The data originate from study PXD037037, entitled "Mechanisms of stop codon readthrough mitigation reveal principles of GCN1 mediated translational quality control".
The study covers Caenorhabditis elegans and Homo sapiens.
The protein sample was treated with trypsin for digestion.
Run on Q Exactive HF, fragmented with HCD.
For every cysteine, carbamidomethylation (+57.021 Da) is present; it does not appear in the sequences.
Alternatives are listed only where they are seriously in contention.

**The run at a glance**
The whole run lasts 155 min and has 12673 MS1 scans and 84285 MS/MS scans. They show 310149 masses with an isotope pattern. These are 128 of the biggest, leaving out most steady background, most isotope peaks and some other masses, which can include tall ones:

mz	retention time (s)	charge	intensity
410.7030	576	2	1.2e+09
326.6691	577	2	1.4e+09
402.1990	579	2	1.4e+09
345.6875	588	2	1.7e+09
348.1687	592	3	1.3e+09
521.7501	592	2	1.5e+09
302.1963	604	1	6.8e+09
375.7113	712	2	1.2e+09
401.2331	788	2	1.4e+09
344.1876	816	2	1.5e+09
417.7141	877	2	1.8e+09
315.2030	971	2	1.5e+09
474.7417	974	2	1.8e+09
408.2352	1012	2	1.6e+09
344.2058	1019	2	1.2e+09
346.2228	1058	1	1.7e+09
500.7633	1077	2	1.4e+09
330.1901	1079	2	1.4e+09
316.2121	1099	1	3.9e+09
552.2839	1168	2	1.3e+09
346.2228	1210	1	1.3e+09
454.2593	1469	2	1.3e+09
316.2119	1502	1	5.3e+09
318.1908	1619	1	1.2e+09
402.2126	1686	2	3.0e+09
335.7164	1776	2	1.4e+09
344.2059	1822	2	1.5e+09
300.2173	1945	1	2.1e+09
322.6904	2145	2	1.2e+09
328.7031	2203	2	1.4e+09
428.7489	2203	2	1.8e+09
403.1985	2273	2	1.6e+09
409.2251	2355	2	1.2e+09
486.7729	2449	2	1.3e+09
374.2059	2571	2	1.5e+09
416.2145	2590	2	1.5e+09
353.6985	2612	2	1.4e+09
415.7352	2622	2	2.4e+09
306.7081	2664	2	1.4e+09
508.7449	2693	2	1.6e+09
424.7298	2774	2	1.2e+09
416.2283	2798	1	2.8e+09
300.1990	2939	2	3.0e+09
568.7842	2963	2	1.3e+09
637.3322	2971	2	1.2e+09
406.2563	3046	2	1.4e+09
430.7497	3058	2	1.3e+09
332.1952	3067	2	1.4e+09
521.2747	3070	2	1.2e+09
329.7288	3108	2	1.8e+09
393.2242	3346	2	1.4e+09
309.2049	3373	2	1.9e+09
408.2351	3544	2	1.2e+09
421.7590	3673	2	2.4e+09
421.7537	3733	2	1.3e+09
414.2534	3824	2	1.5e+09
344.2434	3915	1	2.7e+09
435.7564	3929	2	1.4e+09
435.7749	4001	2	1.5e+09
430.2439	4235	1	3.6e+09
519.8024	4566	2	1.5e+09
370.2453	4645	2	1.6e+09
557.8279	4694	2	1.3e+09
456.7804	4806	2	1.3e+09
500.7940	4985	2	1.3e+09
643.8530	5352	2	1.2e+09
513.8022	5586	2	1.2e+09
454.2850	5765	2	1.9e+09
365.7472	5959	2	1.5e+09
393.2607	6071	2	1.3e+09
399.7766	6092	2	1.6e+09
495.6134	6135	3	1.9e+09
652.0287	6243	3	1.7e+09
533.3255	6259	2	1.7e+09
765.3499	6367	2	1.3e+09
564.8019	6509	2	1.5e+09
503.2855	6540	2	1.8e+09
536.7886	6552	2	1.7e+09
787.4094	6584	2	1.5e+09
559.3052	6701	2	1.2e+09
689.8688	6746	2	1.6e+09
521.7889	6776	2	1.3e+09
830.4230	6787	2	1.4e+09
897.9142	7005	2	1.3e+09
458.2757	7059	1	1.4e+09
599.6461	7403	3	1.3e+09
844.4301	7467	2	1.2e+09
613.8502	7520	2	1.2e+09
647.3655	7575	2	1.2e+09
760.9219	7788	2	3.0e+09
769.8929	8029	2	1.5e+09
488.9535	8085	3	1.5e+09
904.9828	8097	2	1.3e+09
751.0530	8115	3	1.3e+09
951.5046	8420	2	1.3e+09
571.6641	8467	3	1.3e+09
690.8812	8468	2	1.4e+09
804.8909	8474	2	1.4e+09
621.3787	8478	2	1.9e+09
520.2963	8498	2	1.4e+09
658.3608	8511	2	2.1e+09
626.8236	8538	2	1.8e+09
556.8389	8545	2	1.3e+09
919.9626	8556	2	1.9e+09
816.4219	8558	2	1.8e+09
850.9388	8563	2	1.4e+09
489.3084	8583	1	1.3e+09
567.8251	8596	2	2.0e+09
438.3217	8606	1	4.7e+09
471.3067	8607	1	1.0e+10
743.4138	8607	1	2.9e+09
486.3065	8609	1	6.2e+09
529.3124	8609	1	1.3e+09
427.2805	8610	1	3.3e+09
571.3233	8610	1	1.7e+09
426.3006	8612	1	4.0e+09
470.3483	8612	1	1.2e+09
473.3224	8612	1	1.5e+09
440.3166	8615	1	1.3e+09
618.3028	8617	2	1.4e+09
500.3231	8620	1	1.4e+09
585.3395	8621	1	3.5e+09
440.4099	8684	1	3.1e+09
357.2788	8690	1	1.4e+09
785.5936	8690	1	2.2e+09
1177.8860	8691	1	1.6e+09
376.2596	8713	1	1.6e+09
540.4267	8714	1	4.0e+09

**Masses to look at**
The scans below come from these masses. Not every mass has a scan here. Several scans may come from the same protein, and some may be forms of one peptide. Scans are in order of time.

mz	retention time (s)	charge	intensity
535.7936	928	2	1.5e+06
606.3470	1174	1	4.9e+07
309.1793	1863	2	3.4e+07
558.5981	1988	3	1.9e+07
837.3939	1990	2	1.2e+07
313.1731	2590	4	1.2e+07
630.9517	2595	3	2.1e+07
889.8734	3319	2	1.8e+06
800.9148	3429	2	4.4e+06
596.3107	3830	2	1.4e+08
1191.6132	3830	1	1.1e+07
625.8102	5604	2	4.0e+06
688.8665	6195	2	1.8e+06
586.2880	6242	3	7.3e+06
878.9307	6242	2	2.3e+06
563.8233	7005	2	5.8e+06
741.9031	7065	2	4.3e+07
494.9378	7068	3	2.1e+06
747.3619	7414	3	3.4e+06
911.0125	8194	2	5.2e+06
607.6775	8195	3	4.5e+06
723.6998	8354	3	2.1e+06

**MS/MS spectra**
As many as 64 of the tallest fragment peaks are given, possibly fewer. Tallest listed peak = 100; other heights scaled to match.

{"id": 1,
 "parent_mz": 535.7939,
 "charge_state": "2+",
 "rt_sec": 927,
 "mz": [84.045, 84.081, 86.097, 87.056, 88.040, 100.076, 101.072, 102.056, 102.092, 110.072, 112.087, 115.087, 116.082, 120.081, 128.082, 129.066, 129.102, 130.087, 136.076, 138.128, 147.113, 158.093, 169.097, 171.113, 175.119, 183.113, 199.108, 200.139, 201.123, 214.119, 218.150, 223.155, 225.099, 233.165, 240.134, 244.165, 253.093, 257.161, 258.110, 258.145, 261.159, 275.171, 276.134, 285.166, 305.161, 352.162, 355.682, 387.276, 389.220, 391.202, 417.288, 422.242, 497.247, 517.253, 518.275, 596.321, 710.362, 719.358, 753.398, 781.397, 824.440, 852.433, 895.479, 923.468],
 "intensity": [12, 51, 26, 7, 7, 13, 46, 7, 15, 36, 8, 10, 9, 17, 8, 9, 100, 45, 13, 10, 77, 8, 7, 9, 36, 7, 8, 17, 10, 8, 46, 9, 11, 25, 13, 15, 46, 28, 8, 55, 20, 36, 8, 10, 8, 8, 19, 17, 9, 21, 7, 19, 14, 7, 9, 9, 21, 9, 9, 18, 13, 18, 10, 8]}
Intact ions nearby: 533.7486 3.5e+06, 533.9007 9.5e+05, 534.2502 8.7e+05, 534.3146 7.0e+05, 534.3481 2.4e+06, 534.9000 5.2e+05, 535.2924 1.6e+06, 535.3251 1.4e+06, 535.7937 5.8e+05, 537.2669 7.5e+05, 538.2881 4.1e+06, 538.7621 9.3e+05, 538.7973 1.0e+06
Possible identities: {"GARPDVNAAAK picked at isotope +1": "confident, 99%"}
Ion assignments:
* 84.081 = K-NH3 immonium
* 87.056 = N immonium
* 88.040 = D immonium
* 101.072 = a_2
* 112.087 = R-NH3 immonium
* 129.066 = b_2
* 129.102 = y_1-H2O
* 130.087 = y_1-NH3
* 147.113 = y_1
* 200.139 = y_2-H2O
* 201.123 = y_2-NH3
* 214.119 = int(AAA)
* 218.150 = y_2
* 285.166 = b_3
* 355.682 = b_7++
* 391.202 = b_8++
* 497.247 = b_5
* 596.321 = b_6
* 710.362 = b_7
* 753.398 = a_8
* 781.397 = b_8
* 824.440 = a_9
* 852.433 = b_9
* 895.479 = a_10
* 923.468 = b_10

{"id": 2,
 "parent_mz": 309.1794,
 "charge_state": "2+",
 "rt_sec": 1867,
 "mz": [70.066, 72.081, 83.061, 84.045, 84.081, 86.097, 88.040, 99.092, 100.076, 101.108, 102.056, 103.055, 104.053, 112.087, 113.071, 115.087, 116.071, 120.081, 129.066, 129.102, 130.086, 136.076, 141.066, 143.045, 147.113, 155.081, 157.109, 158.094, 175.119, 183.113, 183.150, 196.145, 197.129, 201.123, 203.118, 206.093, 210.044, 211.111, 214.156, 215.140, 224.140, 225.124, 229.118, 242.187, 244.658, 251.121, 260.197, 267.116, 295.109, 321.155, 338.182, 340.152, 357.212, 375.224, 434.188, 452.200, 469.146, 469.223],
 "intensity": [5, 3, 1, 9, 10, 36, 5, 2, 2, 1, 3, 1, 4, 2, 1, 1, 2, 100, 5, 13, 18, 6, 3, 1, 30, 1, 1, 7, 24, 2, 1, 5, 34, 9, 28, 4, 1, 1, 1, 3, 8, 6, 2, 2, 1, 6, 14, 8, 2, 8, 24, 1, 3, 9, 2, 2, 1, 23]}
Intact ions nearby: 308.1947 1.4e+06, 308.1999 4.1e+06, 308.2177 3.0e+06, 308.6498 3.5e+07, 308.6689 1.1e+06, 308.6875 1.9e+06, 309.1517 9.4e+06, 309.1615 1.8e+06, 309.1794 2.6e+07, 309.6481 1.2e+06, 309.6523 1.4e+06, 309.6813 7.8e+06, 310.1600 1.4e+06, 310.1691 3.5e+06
Possible identities: unidentified

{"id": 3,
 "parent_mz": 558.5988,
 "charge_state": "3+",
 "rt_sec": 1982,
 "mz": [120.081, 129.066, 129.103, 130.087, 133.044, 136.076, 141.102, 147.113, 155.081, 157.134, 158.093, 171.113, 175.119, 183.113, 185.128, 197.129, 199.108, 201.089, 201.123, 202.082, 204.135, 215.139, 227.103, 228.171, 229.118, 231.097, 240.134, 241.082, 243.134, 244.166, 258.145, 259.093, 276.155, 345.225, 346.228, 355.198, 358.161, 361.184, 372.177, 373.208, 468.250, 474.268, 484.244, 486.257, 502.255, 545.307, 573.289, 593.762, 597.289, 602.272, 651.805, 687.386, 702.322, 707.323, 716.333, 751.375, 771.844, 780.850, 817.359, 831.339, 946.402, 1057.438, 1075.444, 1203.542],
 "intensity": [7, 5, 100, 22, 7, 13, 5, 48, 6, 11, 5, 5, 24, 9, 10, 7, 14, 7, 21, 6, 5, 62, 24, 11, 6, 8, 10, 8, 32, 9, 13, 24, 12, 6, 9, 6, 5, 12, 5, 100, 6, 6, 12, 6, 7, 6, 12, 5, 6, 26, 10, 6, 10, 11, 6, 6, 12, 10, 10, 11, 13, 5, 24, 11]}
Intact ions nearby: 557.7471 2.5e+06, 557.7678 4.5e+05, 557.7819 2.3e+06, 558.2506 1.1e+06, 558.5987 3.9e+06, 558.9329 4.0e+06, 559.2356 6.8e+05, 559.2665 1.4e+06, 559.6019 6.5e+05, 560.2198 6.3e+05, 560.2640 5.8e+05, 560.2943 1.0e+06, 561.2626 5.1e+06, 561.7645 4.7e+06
Possible identities: {"IEEVKEEDEAEPEK": "confident, 99%"}
Ion assignments:
* 129.103 = y_1-H2O
* 130.087 = y_1-NH3
* 147.113 = y_1
* 199.108 = int(EP-CO)
* 201.089 = int(EA)
* 201.123 = int(EV-CO)
* 215.139 = a_2
* 227.103 = int(EP)
* 228.171 = int(VK)
* 229.118 = int(EV)
* 231.097 = int(EE-CO)
* 241.082 = int(EE-H2O)
* 243.134 = b_2
* 258.145 = y_2-H2O
* 259.093 = int(EE)
* 276.155 = y_2
* 355.198 = y_3-H2O
* 358.161 = int(EEV)
* 372.177 = b_3
* 373.208 = y_3
* 484.244 = y_4-H2O
* 486.257 = int(EEVK)
* 502.255 = y_4
* 573.289 = y_5
* 593.762 = y_10-NH3++
* 602.272 = y_10++
* 651.805 = y_11++
* 707.323 = y_12-H2O++
* 716.333 = y_12++
* 771.844 = y_13-H2O++
* 780.850 = y_13++
* 817.359 = y_7
* 946.402 = y_8
* 1057.438 = y_9-H2O
* 1075.444 = y_9
* 1203.542 = y_10

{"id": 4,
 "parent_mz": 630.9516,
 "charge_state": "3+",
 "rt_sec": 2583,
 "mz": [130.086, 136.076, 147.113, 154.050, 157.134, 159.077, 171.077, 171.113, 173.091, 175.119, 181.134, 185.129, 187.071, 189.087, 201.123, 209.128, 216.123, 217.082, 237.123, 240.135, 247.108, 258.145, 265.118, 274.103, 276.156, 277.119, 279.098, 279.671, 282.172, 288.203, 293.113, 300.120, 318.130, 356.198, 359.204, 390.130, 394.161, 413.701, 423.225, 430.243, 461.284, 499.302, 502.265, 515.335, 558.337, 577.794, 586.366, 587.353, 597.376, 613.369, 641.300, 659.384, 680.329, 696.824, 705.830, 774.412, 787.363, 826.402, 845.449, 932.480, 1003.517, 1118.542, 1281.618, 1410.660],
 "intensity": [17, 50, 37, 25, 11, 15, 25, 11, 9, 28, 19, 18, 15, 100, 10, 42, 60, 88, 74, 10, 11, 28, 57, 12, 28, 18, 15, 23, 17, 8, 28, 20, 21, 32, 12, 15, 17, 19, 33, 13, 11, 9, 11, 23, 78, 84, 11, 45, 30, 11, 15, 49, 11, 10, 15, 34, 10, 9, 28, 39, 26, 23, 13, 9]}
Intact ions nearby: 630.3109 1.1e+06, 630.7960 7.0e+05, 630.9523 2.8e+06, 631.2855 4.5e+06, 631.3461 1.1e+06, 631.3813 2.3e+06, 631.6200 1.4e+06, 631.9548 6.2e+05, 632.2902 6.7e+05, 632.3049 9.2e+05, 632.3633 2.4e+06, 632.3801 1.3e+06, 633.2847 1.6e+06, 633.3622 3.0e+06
Possible identities: {"SETYEYDASADTPASRK": "confident, 99%"}
Ion assignments:
* 130.086 = y_1-NH3
* 136.076 = Y immonium
* 147.113 = y_1
* 159.077 = int(AS)
* 187.071 = int(DA)
* 189.087 = a_2
* 217.082 = b_2
* 237.123 = int(TY-CO)
* 247.108 = int(TY-H2O)
* 265.118 = int(TY)
* 274.103 = int(DAS)
* 279.098 = int(YD)
* 279.671 = y_5++
* 293.113 = int(YE)
* 300.120 = b_3-H2O
* 318.130 = b_3
* 394.161 = int(ETY)
* 423.225 = y_8++
* 461.284 = y_4
* 502.265 = y_10++
* 558.337 = y_5
* 659.384 = y_6
* 696.824 = y_13-H2O++
* 705.830 = y_13++
* 774.412 = y_7
* 787.363 = y_14++
* 845.449 = y_8
* 932.480 = y_9
* 1003.517 = y_10
* 1118.542 = y_11
* 1281.618 = y_12
* 1410.660 = y_13

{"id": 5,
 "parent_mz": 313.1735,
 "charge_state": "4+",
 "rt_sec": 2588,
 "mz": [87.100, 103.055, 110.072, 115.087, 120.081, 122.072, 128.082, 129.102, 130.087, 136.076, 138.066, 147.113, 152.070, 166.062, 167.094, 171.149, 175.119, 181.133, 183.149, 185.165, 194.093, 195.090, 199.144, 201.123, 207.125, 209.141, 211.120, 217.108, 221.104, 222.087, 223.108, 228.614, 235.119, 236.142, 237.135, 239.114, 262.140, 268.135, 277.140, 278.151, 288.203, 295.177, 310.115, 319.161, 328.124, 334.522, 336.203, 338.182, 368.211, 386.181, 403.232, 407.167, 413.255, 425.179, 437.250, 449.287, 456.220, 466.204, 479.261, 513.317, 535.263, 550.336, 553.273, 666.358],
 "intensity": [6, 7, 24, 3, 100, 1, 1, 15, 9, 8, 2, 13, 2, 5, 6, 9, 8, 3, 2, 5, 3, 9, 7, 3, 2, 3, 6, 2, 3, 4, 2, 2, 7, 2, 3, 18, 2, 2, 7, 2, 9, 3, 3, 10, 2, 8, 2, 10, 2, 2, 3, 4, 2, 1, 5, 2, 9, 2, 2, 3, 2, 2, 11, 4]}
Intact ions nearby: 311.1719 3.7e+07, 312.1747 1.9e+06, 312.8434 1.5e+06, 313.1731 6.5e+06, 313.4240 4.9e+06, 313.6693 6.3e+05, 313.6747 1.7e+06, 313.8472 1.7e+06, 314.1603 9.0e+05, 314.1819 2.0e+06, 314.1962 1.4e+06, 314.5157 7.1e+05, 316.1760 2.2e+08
Possible identities: {"FTHVVLPHGDK": "confident, 99%"}
Ion assignments:
* 110.072 = H immonium
* 120.081 = F immonium
* 129.102 = y_1-H2O
* 130.087 = y_1-NH3
* 147.113 = y_1
* 171.149 = int(VV-CO)
* 199.144 = int(VV)
* 207.125 = int(PH-CO)
* 209.141 = int(HV-CO)
* 211.120 = int(TH-CO)
* 221.104 = int(TH-H2O)
* 228.614 = y_4++
* 235.119 = int(PH)
* 237.135 = int(HV)
* 239.114 = int(TH)
* 262.140 = y_2
* 268.135 = y_5-H2O++
* 277.140 = y_5++
* 310.115 = int(HGD)
* 319.161 = y_3
* 334.522 = y_9+++
* 336.203 = int(HVV)
* 338.182 = int(THV)
* 386.181 = b_3
* 407.167 = int(PHGD)
* 437.250 = int(THVV)
* 449.287 = int(HVVL)
* 456.220 = y_4
* 535.263 = y_5-H2O
* 553.273 = y_5
* 666.358 = y_6

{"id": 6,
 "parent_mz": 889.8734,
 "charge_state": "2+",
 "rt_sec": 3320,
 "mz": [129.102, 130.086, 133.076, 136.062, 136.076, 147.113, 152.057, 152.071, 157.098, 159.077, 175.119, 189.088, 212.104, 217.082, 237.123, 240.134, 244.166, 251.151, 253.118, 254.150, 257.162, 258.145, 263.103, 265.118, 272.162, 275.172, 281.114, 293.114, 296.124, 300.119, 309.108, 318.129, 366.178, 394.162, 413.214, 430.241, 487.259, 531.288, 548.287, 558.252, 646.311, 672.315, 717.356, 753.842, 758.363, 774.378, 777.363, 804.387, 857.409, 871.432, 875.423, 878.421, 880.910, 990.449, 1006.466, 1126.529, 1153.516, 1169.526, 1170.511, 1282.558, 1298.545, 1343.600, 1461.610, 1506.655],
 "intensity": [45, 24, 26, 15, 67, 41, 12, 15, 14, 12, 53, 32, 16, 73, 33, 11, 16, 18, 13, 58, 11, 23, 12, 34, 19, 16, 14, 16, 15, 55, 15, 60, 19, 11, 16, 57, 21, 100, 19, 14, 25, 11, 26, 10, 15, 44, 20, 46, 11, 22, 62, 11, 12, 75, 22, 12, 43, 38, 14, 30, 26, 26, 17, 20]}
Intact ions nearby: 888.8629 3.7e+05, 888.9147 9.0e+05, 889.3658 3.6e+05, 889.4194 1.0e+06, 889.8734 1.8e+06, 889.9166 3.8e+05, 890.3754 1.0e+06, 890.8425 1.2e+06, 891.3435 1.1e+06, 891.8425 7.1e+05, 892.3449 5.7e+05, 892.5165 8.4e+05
Possible identities: no peptide assigned

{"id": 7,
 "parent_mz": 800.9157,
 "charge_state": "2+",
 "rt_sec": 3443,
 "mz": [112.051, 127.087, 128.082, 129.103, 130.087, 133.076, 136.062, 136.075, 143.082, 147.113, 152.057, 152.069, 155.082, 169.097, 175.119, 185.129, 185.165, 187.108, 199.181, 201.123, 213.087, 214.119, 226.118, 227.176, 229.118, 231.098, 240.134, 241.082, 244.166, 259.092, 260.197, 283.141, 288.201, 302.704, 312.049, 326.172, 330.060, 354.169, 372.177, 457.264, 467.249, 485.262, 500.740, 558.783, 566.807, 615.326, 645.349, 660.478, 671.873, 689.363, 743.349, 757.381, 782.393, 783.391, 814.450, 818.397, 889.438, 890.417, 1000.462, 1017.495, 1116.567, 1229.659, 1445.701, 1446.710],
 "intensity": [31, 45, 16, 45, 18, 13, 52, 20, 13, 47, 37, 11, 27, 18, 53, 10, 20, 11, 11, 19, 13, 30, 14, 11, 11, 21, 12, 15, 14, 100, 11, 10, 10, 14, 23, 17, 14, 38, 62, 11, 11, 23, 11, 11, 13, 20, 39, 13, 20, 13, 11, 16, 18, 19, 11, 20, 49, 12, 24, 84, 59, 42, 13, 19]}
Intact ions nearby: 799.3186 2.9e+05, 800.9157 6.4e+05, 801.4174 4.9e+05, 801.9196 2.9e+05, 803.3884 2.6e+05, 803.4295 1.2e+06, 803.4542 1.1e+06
Possible identities: {"EEILVQAEQEREK": "confident, 99%"}
Ion assignments:
* 129.103 = y_1-H2O
* 130.087 = y_1-NH3
* 147.113 = y_1
* 199.181 = int(IL-CO)
* 227.176 = int(IL)
* 231.098 = a_2
* 241.082 = b_2-H2O
* 259.092 = b_2
* 354.169 = b_3-H2O
* 372.177 = b_3
* 457.264 = a_4
* 467.249 = b_4-H2O
* 485.262 = b_4
* 500.740 = y_8-NH3++
* 558.783 = y_9++
* 615.326 = y_10++
* 671.873 = y_11++
* 689.363 = y_5
* 818.397 = y_6
* 889.438 = y_7
* 1000.462 = y_8-NH3
* 1017.495 = y_8
* 1116.567 = y_9
* 1229.659 = y_10

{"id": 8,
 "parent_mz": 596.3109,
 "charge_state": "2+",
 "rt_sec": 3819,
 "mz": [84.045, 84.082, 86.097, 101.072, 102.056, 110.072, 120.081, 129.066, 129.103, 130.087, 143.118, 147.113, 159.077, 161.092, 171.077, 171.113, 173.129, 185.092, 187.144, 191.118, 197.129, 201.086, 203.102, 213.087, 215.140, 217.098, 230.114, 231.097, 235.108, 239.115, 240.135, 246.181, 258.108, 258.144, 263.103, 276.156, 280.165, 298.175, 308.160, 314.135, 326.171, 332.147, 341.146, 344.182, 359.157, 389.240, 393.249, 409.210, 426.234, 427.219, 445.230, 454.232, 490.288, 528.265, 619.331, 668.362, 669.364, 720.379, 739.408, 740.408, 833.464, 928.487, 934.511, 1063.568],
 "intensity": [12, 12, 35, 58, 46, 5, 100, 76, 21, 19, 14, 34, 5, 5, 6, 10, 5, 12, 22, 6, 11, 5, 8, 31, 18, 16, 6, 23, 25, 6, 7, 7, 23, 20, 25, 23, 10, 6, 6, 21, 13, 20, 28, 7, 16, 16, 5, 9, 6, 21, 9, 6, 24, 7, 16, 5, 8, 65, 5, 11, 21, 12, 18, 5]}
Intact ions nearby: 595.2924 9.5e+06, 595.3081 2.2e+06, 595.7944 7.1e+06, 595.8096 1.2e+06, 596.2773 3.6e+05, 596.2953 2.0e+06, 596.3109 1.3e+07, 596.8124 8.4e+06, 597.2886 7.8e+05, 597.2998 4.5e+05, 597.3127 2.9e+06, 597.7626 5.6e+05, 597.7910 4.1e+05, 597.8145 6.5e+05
Possible identities: {"GAETITETIEK": "confident, 99%"}
Ion assignments:
* 84.045 = E-H2O immonium
* 84.082 = K-NH3 immonium
* 86.097 = L/I immonium
* 101.072 = a_2
* 102.056 = E immonium
* 129.066 = b_2
* 129.103 = y_1-H2O
* 130.087 = y_1-NH3
* 147.113 = y_1
* 187.144 = int(TI-CO)
* 197.129 = int(TI-H2O)
* 201.086 = int(AE)
* 203.102 = int(ET-CO)
* 213.087 = int(ET-H2O)
* 215.140 = int(TI)
* 230.114 = a_3
* 231.097 = int(ET)
* 258.108 = b_3
* 258.144 = y_2-H2O
* 276.156 = y_2
* 314.135 = int(TET-H2O)
* 326.171 = int(ETI-H2O)
* 332.147 = int(TET)
* 341.146 = b_4-H2O
* 344.182 = int(ETI)
* 359.157 = b_4
* 389.240 = y_3
* 445.230 = int(ETIT)
* 454.232 = b_5-H2O
* 490.288 = y_4
* 619.331 = y_5
* 720.379 = y_6
* 833.464 = y_7
* 934.511 = y_8

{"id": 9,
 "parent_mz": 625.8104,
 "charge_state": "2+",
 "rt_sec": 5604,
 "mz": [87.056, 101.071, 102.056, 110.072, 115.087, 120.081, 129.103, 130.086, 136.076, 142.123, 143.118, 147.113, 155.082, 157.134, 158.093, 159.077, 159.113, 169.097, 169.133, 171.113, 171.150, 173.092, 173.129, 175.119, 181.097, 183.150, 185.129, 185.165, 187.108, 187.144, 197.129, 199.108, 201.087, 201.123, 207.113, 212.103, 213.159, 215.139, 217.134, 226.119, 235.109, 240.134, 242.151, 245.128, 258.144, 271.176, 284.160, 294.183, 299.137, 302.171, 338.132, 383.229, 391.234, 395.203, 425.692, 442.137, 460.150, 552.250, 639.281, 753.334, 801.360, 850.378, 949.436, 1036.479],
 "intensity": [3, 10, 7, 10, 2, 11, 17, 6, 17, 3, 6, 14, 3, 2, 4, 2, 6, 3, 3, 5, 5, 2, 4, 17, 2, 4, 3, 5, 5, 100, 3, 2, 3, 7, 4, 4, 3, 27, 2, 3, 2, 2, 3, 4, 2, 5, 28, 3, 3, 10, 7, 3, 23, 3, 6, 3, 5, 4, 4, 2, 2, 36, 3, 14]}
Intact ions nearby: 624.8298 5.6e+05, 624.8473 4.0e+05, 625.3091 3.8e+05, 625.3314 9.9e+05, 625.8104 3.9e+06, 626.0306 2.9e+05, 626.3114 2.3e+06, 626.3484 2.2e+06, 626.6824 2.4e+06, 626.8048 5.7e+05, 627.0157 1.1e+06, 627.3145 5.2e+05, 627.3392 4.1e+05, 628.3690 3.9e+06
Possible identities: {"TISVPN(deam)SCPFK": "tentative, 55%"}
Ion assignments:
* 120.081 = F immonium
* 129.103 = y_1-H2O
* 130.086 = y_1-NH3
* 147.113 = y_1
* 159.113 = int(SV-CO)
* 169.097 = int(SV-H2O)
* 173.129 = int(IS-CO)
* 187.108 = int(SV)
* 187.144 = a_2
* 197.129 = b_2-H2O
* 201.123 = int(IS)
* 215.139 = b_2
* 217.134 = int(PF-CO)
* 245.128 = int(PF)
* 284.160 = b_3-H2O
* 294.183 = y_2
* 302.171 = b_3
* 383.229 = b_4-H2O
* 391.234 = y_3
* 425.692 = y_7++
* 460.150 = int(PN(deam)SC)
* 850.378 = y_7
* 1036.479 = y_9

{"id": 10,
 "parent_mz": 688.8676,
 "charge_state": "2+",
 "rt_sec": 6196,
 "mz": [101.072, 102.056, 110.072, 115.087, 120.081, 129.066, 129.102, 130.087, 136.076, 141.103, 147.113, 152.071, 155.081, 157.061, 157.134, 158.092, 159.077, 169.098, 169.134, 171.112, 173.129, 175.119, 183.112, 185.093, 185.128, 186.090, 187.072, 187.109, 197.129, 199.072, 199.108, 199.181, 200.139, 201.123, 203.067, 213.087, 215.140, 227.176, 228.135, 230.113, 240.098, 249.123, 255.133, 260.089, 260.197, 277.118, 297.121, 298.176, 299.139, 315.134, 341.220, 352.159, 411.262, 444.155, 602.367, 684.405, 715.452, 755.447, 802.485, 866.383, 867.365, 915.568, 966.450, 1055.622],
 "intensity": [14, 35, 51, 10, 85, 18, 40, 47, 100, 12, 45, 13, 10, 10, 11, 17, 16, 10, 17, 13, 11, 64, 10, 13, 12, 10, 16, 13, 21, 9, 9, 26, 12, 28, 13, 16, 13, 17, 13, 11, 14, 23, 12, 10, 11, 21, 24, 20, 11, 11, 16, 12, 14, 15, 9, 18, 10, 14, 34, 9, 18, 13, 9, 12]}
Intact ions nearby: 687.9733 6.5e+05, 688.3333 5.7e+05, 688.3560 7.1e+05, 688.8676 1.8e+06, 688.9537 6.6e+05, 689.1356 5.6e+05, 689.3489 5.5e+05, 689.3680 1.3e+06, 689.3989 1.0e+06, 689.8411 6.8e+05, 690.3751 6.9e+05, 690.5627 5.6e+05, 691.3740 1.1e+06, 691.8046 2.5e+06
Possible identities: {"EQGM(ox)ISLNLVTR": "confident, 99%"}
Ion assignments:
* 101.072 = Q immonium
* 102.056 = a_1
* 158.092 = y_1-NH3
* 175.119 = y_1
* 230.113 = a_2
* 240.098 = b_2-H2O
* 297.121 = b_3-H2O
* 315.134 = b_3
* 341.220 = int(LNL)
* 444.155 = b_4-H2O
* 602.367 = y_5
* 715.452 = y_6
* 802.485 = y_7
* 915.568 = y_8
* 1055.622 = y_10-CH4SO

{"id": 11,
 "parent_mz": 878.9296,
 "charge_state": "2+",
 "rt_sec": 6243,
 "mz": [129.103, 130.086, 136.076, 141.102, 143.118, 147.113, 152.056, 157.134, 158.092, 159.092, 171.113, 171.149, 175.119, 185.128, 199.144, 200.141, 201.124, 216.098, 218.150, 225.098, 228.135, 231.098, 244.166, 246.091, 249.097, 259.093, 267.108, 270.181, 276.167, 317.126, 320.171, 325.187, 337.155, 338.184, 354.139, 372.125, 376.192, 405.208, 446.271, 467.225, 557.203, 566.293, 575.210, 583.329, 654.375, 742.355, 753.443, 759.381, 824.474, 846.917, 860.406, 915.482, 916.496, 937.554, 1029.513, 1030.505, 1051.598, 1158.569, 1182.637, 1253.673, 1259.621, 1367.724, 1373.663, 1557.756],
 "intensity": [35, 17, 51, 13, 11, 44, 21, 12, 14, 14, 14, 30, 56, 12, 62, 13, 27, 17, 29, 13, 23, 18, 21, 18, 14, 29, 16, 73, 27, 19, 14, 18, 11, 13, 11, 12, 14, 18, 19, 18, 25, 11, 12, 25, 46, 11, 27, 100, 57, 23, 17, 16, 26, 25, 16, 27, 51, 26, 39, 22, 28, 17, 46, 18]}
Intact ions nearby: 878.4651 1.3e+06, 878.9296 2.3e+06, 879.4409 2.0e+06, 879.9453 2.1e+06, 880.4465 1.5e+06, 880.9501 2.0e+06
Possible identities: {"EEMNAMNLAVAHSLAR": "confident, 99%"}
Ion assignments:
* 158.092 = y_1-NH3
* 175.119 = y_1
* 231.098 = a_2
* 259.093 = b_2
* 317.126 = int(MNA)
* 320.171 = int(HSL-H2O)
* 338.184 = int(HSL)
* 372.125 = b_3-H2O
* 446.271 = y_4
* 557.203 = b_5-H2O
* 575.210 = b_5
* 583.329 = y_5
* 654.375 = y_6
* 753.443 = y_7
* 824.474 = y_8
* 937.554 = y_9
* 1051.598 = y_10
* 1182.637 = y_11
* 1253.673 = y_12
* 1367.724 = y_13

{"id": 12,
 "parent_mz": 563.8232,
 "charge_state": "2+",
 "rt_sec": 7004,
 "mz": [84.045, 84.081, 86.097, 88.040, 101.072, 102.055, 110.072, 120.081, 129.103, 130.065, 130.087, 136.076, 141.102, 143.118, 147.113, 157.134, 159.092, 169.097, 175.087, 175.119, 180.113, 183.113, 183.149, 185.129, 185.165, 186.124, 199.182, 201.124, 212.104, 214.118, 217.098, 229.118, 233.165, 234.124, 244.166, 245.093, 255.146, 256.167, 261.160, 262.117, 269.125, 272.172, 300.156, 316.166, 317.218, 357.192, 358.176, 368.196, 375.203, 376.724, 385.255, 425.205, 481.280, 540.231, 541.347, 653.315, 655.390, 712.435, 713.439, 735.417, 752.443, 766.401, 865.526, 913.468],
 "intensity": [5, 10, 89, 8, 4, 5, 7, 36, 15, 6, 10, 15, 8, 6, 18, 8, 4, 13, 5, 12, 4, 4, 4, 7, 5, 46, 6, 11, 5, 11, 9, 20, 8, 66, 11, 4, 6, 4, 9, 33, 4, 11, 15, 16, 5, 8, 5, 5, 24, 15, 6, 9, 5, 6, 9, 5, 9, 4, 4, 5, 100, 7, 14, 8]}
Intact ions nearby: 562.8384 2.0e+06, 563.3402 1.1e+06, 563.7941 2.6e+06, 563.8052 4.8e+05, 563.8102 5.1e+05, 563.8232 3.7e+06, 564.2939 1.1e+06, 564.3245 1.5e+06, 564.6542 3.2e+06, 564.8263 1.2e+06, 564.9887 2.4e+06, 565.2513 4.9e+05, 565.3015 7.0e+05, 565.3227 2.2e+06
Possible identities: {"NFLPNGVLPR": "confident, 99%"}
Ion assignments:
* 86.097 = L/I immonium
* 120.081 = F immonium
* 175.119 = y_1
* 212.104 = int(PN)
* 233.165 = int(FL-CO)
* 234.124 = a_2
* 245.093 = b_2-NH3
* 255.146 = y_2-NH3
* 261.160 = int(FL)
* 262.117 = b_2
* 269.125 = int(PNG)
* 272.172 = y_2
* 357.192 = b_3-H2O
* 358.176 = b_3-NH3
* 368.196 = int(PNGV)
* 375.203 = b_3
* 376.724 = y_7++
* 385.255 = y_3
* 481.280 = int(PNGVL)
* 541.347 = y_5
* 655.390 = y_6
* 735.417 = y_7-NH3
* 752.443 = y_7
* 865.526 = y_8

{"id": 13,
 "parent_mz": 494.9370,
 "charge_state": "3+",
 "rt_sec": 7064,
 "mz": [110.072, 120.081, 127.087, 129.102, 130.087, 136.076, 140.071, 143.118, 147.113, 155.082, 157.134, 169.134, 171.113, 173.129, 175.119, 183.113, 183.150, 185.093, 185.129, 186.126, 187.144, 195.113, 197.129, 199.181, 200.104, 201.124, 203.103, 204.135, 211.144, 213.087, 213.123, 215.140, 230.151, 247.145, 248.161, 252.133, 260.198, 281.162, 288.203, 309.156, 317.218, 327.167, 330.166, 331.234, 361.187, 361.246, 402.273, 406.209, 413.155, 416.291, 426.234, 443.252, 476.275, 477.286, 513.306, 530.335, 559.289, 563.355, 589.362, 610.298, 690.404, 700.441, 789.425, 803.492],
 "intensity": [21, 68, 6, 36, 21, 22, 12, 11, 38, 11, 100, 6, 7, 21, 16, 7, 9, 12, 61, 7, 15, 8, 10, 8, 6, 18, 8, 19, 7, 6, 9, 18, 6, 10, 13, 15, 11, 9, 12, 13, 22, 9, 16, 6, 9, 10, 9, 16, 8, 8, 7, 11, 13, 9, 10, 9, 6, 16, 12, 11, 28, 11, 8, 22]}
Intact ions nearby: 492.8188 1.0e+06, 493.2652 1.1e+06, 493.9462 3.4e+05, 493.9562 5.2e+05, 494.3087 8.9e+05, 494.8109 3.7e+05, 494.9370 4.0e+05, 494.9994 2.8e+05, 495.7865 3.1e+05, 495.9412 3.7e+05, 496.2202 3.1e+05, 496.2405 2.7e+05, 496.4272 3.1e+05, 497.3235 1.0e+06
Possible identities: {"ETPPGPGFGLQAALK": "fairly confident, 90%"}
Ion assignments:
* 120.081 = F immonium
* 129.102 = y_1-H2O
* 130.087 = y_1-NH3
* 147.113 = y_1
* 203.103 = a_2
* 213.087 = b_2-H2O
* 260.198 = y_2
* 331.234 = y_3
* 402.273 = y_4
* 513.306 = y_5-NH3
* 530.335 = y_5
* 700.441 = y_7

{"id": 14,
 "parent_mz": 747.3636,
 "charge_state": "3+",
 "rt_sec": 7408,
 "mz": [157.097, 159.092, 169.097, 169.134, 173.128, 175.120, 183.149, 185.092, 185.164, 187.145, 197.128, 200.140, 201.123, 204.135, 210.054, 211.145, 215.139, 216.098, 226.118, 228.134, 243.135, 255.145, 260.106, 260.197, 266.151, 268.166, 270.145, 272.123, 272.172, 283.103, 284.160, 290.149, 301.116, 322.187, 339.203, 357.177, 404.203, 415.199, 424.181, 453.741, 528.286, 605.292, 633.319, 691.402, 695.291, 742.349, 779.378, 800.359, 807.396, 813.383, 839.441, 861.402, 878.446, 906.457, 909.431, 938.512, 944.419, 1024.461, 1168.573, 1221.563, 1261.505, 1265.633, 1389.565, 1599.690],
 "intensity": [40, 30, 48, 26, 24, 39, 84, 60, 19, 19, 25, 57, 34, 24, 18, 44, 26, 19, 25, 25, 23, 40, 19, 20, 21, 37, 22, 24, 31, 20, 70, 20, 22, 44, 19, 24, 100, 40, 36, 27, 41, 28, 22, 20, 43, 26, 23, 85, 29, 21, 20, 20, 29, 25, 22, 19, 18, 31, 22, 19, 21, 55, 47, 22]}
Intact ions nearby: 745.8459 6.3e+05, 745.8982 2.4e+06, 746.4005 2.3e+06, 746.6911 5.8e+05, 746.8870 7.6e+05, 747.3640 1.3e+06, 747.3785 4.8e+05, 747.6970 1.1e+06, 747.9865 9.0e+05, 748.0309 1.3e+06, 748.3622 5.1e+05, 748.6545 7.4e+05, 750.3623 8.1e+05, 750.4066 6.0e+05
Possible identities: {"SPVMLLPIGASDDMAHSQNEK": "confident, 99%"}
Ion assignments:
* 157.097 = a_2
* 185.092 = b_2
* 216.098 = int(GAS)
* 266.151 = b_3-H2O
* 268.166 = int(PIG)
* 284.160 = b_3
* 339.203 = int(PIGA)
* 415.199 = b_4
* 528.286 = b_5
* 605.292 = y_5
* 695.291 = y_13++
* 742.349 = y_6
* 800.359 = y_15++
* 813.383 = y_7
* 944.419 = y_8
* 1261.505 = y_11
* 1389.565 = y_13
* 1599.690 = y_15

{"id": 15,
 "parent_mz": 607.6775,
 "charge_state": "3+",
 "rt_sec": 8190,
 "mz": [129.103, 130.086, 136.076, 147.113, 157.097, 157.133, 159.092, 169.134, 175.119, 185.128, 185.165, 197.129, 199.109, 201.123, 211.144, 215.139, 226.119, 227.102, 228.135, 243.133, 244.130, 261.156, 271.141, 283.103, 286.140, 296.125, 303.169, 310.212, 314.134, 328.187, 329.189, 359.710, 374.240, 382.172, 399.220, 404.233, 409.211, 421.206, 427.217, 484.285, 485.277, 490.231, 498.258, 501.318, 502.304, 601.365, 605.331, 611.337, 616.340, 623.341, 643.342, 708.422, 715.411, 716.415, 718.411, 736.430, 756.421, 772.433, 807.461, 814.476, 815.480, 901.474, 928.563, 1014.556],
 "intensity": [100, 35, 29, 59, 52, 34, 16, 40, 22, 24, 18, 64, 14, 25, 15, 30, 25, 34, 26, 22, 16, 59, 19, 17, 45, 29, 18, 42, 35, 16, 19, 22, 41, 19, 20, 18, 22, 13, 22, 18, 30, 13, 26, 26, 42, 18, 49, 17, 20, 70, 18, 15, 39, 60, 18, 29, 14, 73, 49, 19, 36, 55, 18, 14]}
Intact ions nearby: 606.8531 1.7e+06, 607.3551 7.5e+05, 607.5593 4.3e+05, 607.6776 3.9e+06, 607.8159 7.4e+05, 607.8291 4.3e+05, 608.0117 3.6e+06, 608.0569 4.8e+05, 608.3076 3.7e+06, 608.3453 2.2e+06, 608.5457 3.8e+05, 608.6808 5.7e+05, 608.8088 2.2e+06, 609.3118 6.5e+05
Possible identities: {"PVLPESLALEGNVQLNK": "confident, 99%"}
Ion assignments:
* 129.103 = y_1-H2O
* 130.086 = y_1-NH3
* 147.113 = y_1
* 157.133 = int(LA-CO)
* 169.134 = a_2
* 185.128 = int(LA)
* 197.129 = b_2
* 199.109 = int(PE-CO)
* 201.123 = int(SL)
* 211.144 = int(LP)
* 215.139 = int(LE-CO)
* 227.102 = int(PE)
* 228.135 = int(VQ)
* 243.133 = int(LE)
* 244.130 = y_2-NH3
* 261.156 = y_2
* 271.141 = int(GNV)
* 296.125 = int(PES-H2O)
* 310.212 = b_3
* 314.134 = int(PES)
* 374.240 = y_3
* 427.217 = int(LPES)
* 485.277 = y_4-NH3
* 498.258 = int(PESLA)
* 502.304 = y_4
* 601.365 = y_5
* 605.331 = b_6-H2O
* 611.337 = int(PESLAL)
* 623.341 = b_6
* 715.411 = y_6
* 718.411 = b_7-H2O
* 736.430 = b_7
* 772.433 = y_7
* 807.461 = b_8
* 901.474 = y_8
* 1014.556 = y_9

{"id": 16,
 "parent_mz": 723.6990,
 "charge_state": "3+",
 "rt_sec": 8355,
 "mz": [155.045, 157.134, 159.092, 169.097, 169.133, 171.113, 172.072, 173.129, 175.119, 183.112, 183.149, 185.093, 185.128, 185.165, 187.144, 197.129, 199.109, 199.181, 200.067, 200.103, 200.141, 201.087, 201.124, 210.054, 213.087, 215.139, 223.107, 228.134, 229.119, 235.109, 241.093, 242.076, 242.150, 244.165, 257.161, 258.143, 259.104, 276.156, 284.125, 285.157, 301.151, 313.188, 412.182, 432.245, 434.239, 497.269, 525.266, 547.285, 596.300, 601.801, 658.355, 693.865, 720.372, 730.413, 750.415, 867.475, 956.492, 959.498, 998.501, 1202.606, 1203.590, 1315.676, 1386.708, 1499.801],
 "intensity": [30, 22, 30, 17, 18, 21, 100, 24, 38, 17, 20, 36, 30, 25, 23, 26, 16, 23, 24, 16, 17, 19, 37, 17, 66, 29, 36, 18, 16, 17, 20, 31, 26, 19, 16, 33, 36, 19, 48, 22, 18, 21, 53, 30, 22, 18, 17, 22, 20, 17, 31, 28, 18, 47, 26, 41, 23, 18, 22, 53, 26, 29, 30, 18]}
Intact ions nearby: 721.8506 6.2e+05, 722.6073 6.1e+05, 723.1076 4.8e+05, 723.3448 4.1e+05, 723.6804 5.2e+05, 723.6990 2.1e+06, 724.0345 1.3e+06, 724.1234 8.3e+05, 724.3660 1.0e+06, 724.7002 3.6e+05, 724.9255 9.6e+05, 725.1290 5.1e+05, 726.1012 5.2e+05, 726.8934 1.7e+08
Possible identities: {"NGSPDAQLALGFMHGAGIGVEK": "confident, 99%"}
Ion assignments:
* 155.045 = b_2-NH3
* 172.072 = b_2
* 228.134 = int(GIG)
* 241.093 = b_3-H2O
* 242.076 = b_3-NH3
* 242.150 = int(ALG)
* 258.143 = y_2-H2O
* 259.104 = b_3
* 276.156 = y_2
* 284.125 = int(PDA)
* 313.188 = int(AQL)
* 412.182 = int(PDAQ)
* 432.245 = y_4
* 434.239 = y_9++
* 525.266 = int(PDAQL)
* 601.801 = y_12++
* 658.355 = y_13++
* 693.865 = y_14++
* 730.413 = y_8
* 750.415 = y_15++
* 867.475 = y_9
* 998.501 = y_10
* 1202.606 = y_12
* 1315.676 = y_13
* 1386.708 = y_14
* 1499.801 = y_15

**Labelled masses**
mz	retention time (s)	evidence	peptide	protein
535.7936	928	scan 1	GARPDVNAAAK picked at isotope +1	nst-1
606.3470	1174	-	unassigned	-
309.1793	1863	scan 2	unassigned	-
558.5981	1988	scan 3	IEEVKEEDEAEPEK	nol-58
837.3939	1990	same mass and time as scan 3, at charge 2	IEEVKEEDEAEPEK	nol-58
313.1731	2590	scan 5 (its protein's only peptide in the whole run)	FTHVVLPHGDK	Protein YIPF (C6KRN3) (rests on one peptide)
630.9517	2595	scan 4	SETYEYDASADTPASRK	nol-58
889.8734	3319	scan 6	unassigned	-
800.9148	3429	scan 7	EEILVQAEQEREK	nst-1
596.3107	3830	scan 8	GAETITETIEK	nduv-2
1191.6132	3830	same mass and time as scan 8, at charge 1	GAETITETIEK	nduv-2
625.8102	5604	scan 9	TISVPN(deam)SCPFK (uncertain)	nst-1, if the peptide is right
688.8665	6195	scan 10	EQGM(ox)ISLNLVTR	metl-13
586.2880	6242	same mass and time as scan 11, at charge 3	EEMNAMNLAVAHSLAR	nol-58
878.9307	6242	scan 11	EEMNAMNLAVAHSLAR	nol-58
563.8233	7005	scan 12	NFLPNGVLPR	dhs-19
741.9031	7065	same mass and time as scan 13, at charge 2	ETPPGPGFGLQAALK	nduv-2
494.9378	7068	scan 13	ETPPGPGFGLQAALK	nduv-2
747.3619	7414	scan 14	SPVMLLPIGASDDMAHSQNEK	Peptidase M20 dimerisation domain-containing protein (Q9BL46)
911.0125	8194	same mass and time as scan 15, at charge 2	PVLPESLALEGNVQLNK	nst-1
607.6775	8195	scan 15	PVLPESLALEGNVQLNK	nst-1
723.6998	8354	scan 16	NGSPDAQLALGFMHGAGIGVEK	sel-1

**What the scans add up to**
- Scans 1, 7 and 15: 3 peptides of Guanine nucleotide-binding protein-like 3 homolog (nst-1, Q21086). These scans cover residues 59-71, 386-396 and 502-518 of its 556 residues. Scan 9 may belong here too.
- Scans 3, 4 and 11: 3 peptides of Nop domain-containing protein (nol-58, O45012). These scans cover residues 131-146, 420-436 and 455-468 of its 487 residues.
- Scans 8 and 13: 2 peptides of Probable NADH dehydrogenase [ubiquinone] flavoprotein 2, mitochondrial (nduv-2, Q20719). These scans cover residues 133-143 and 225-239 of its 239 residues.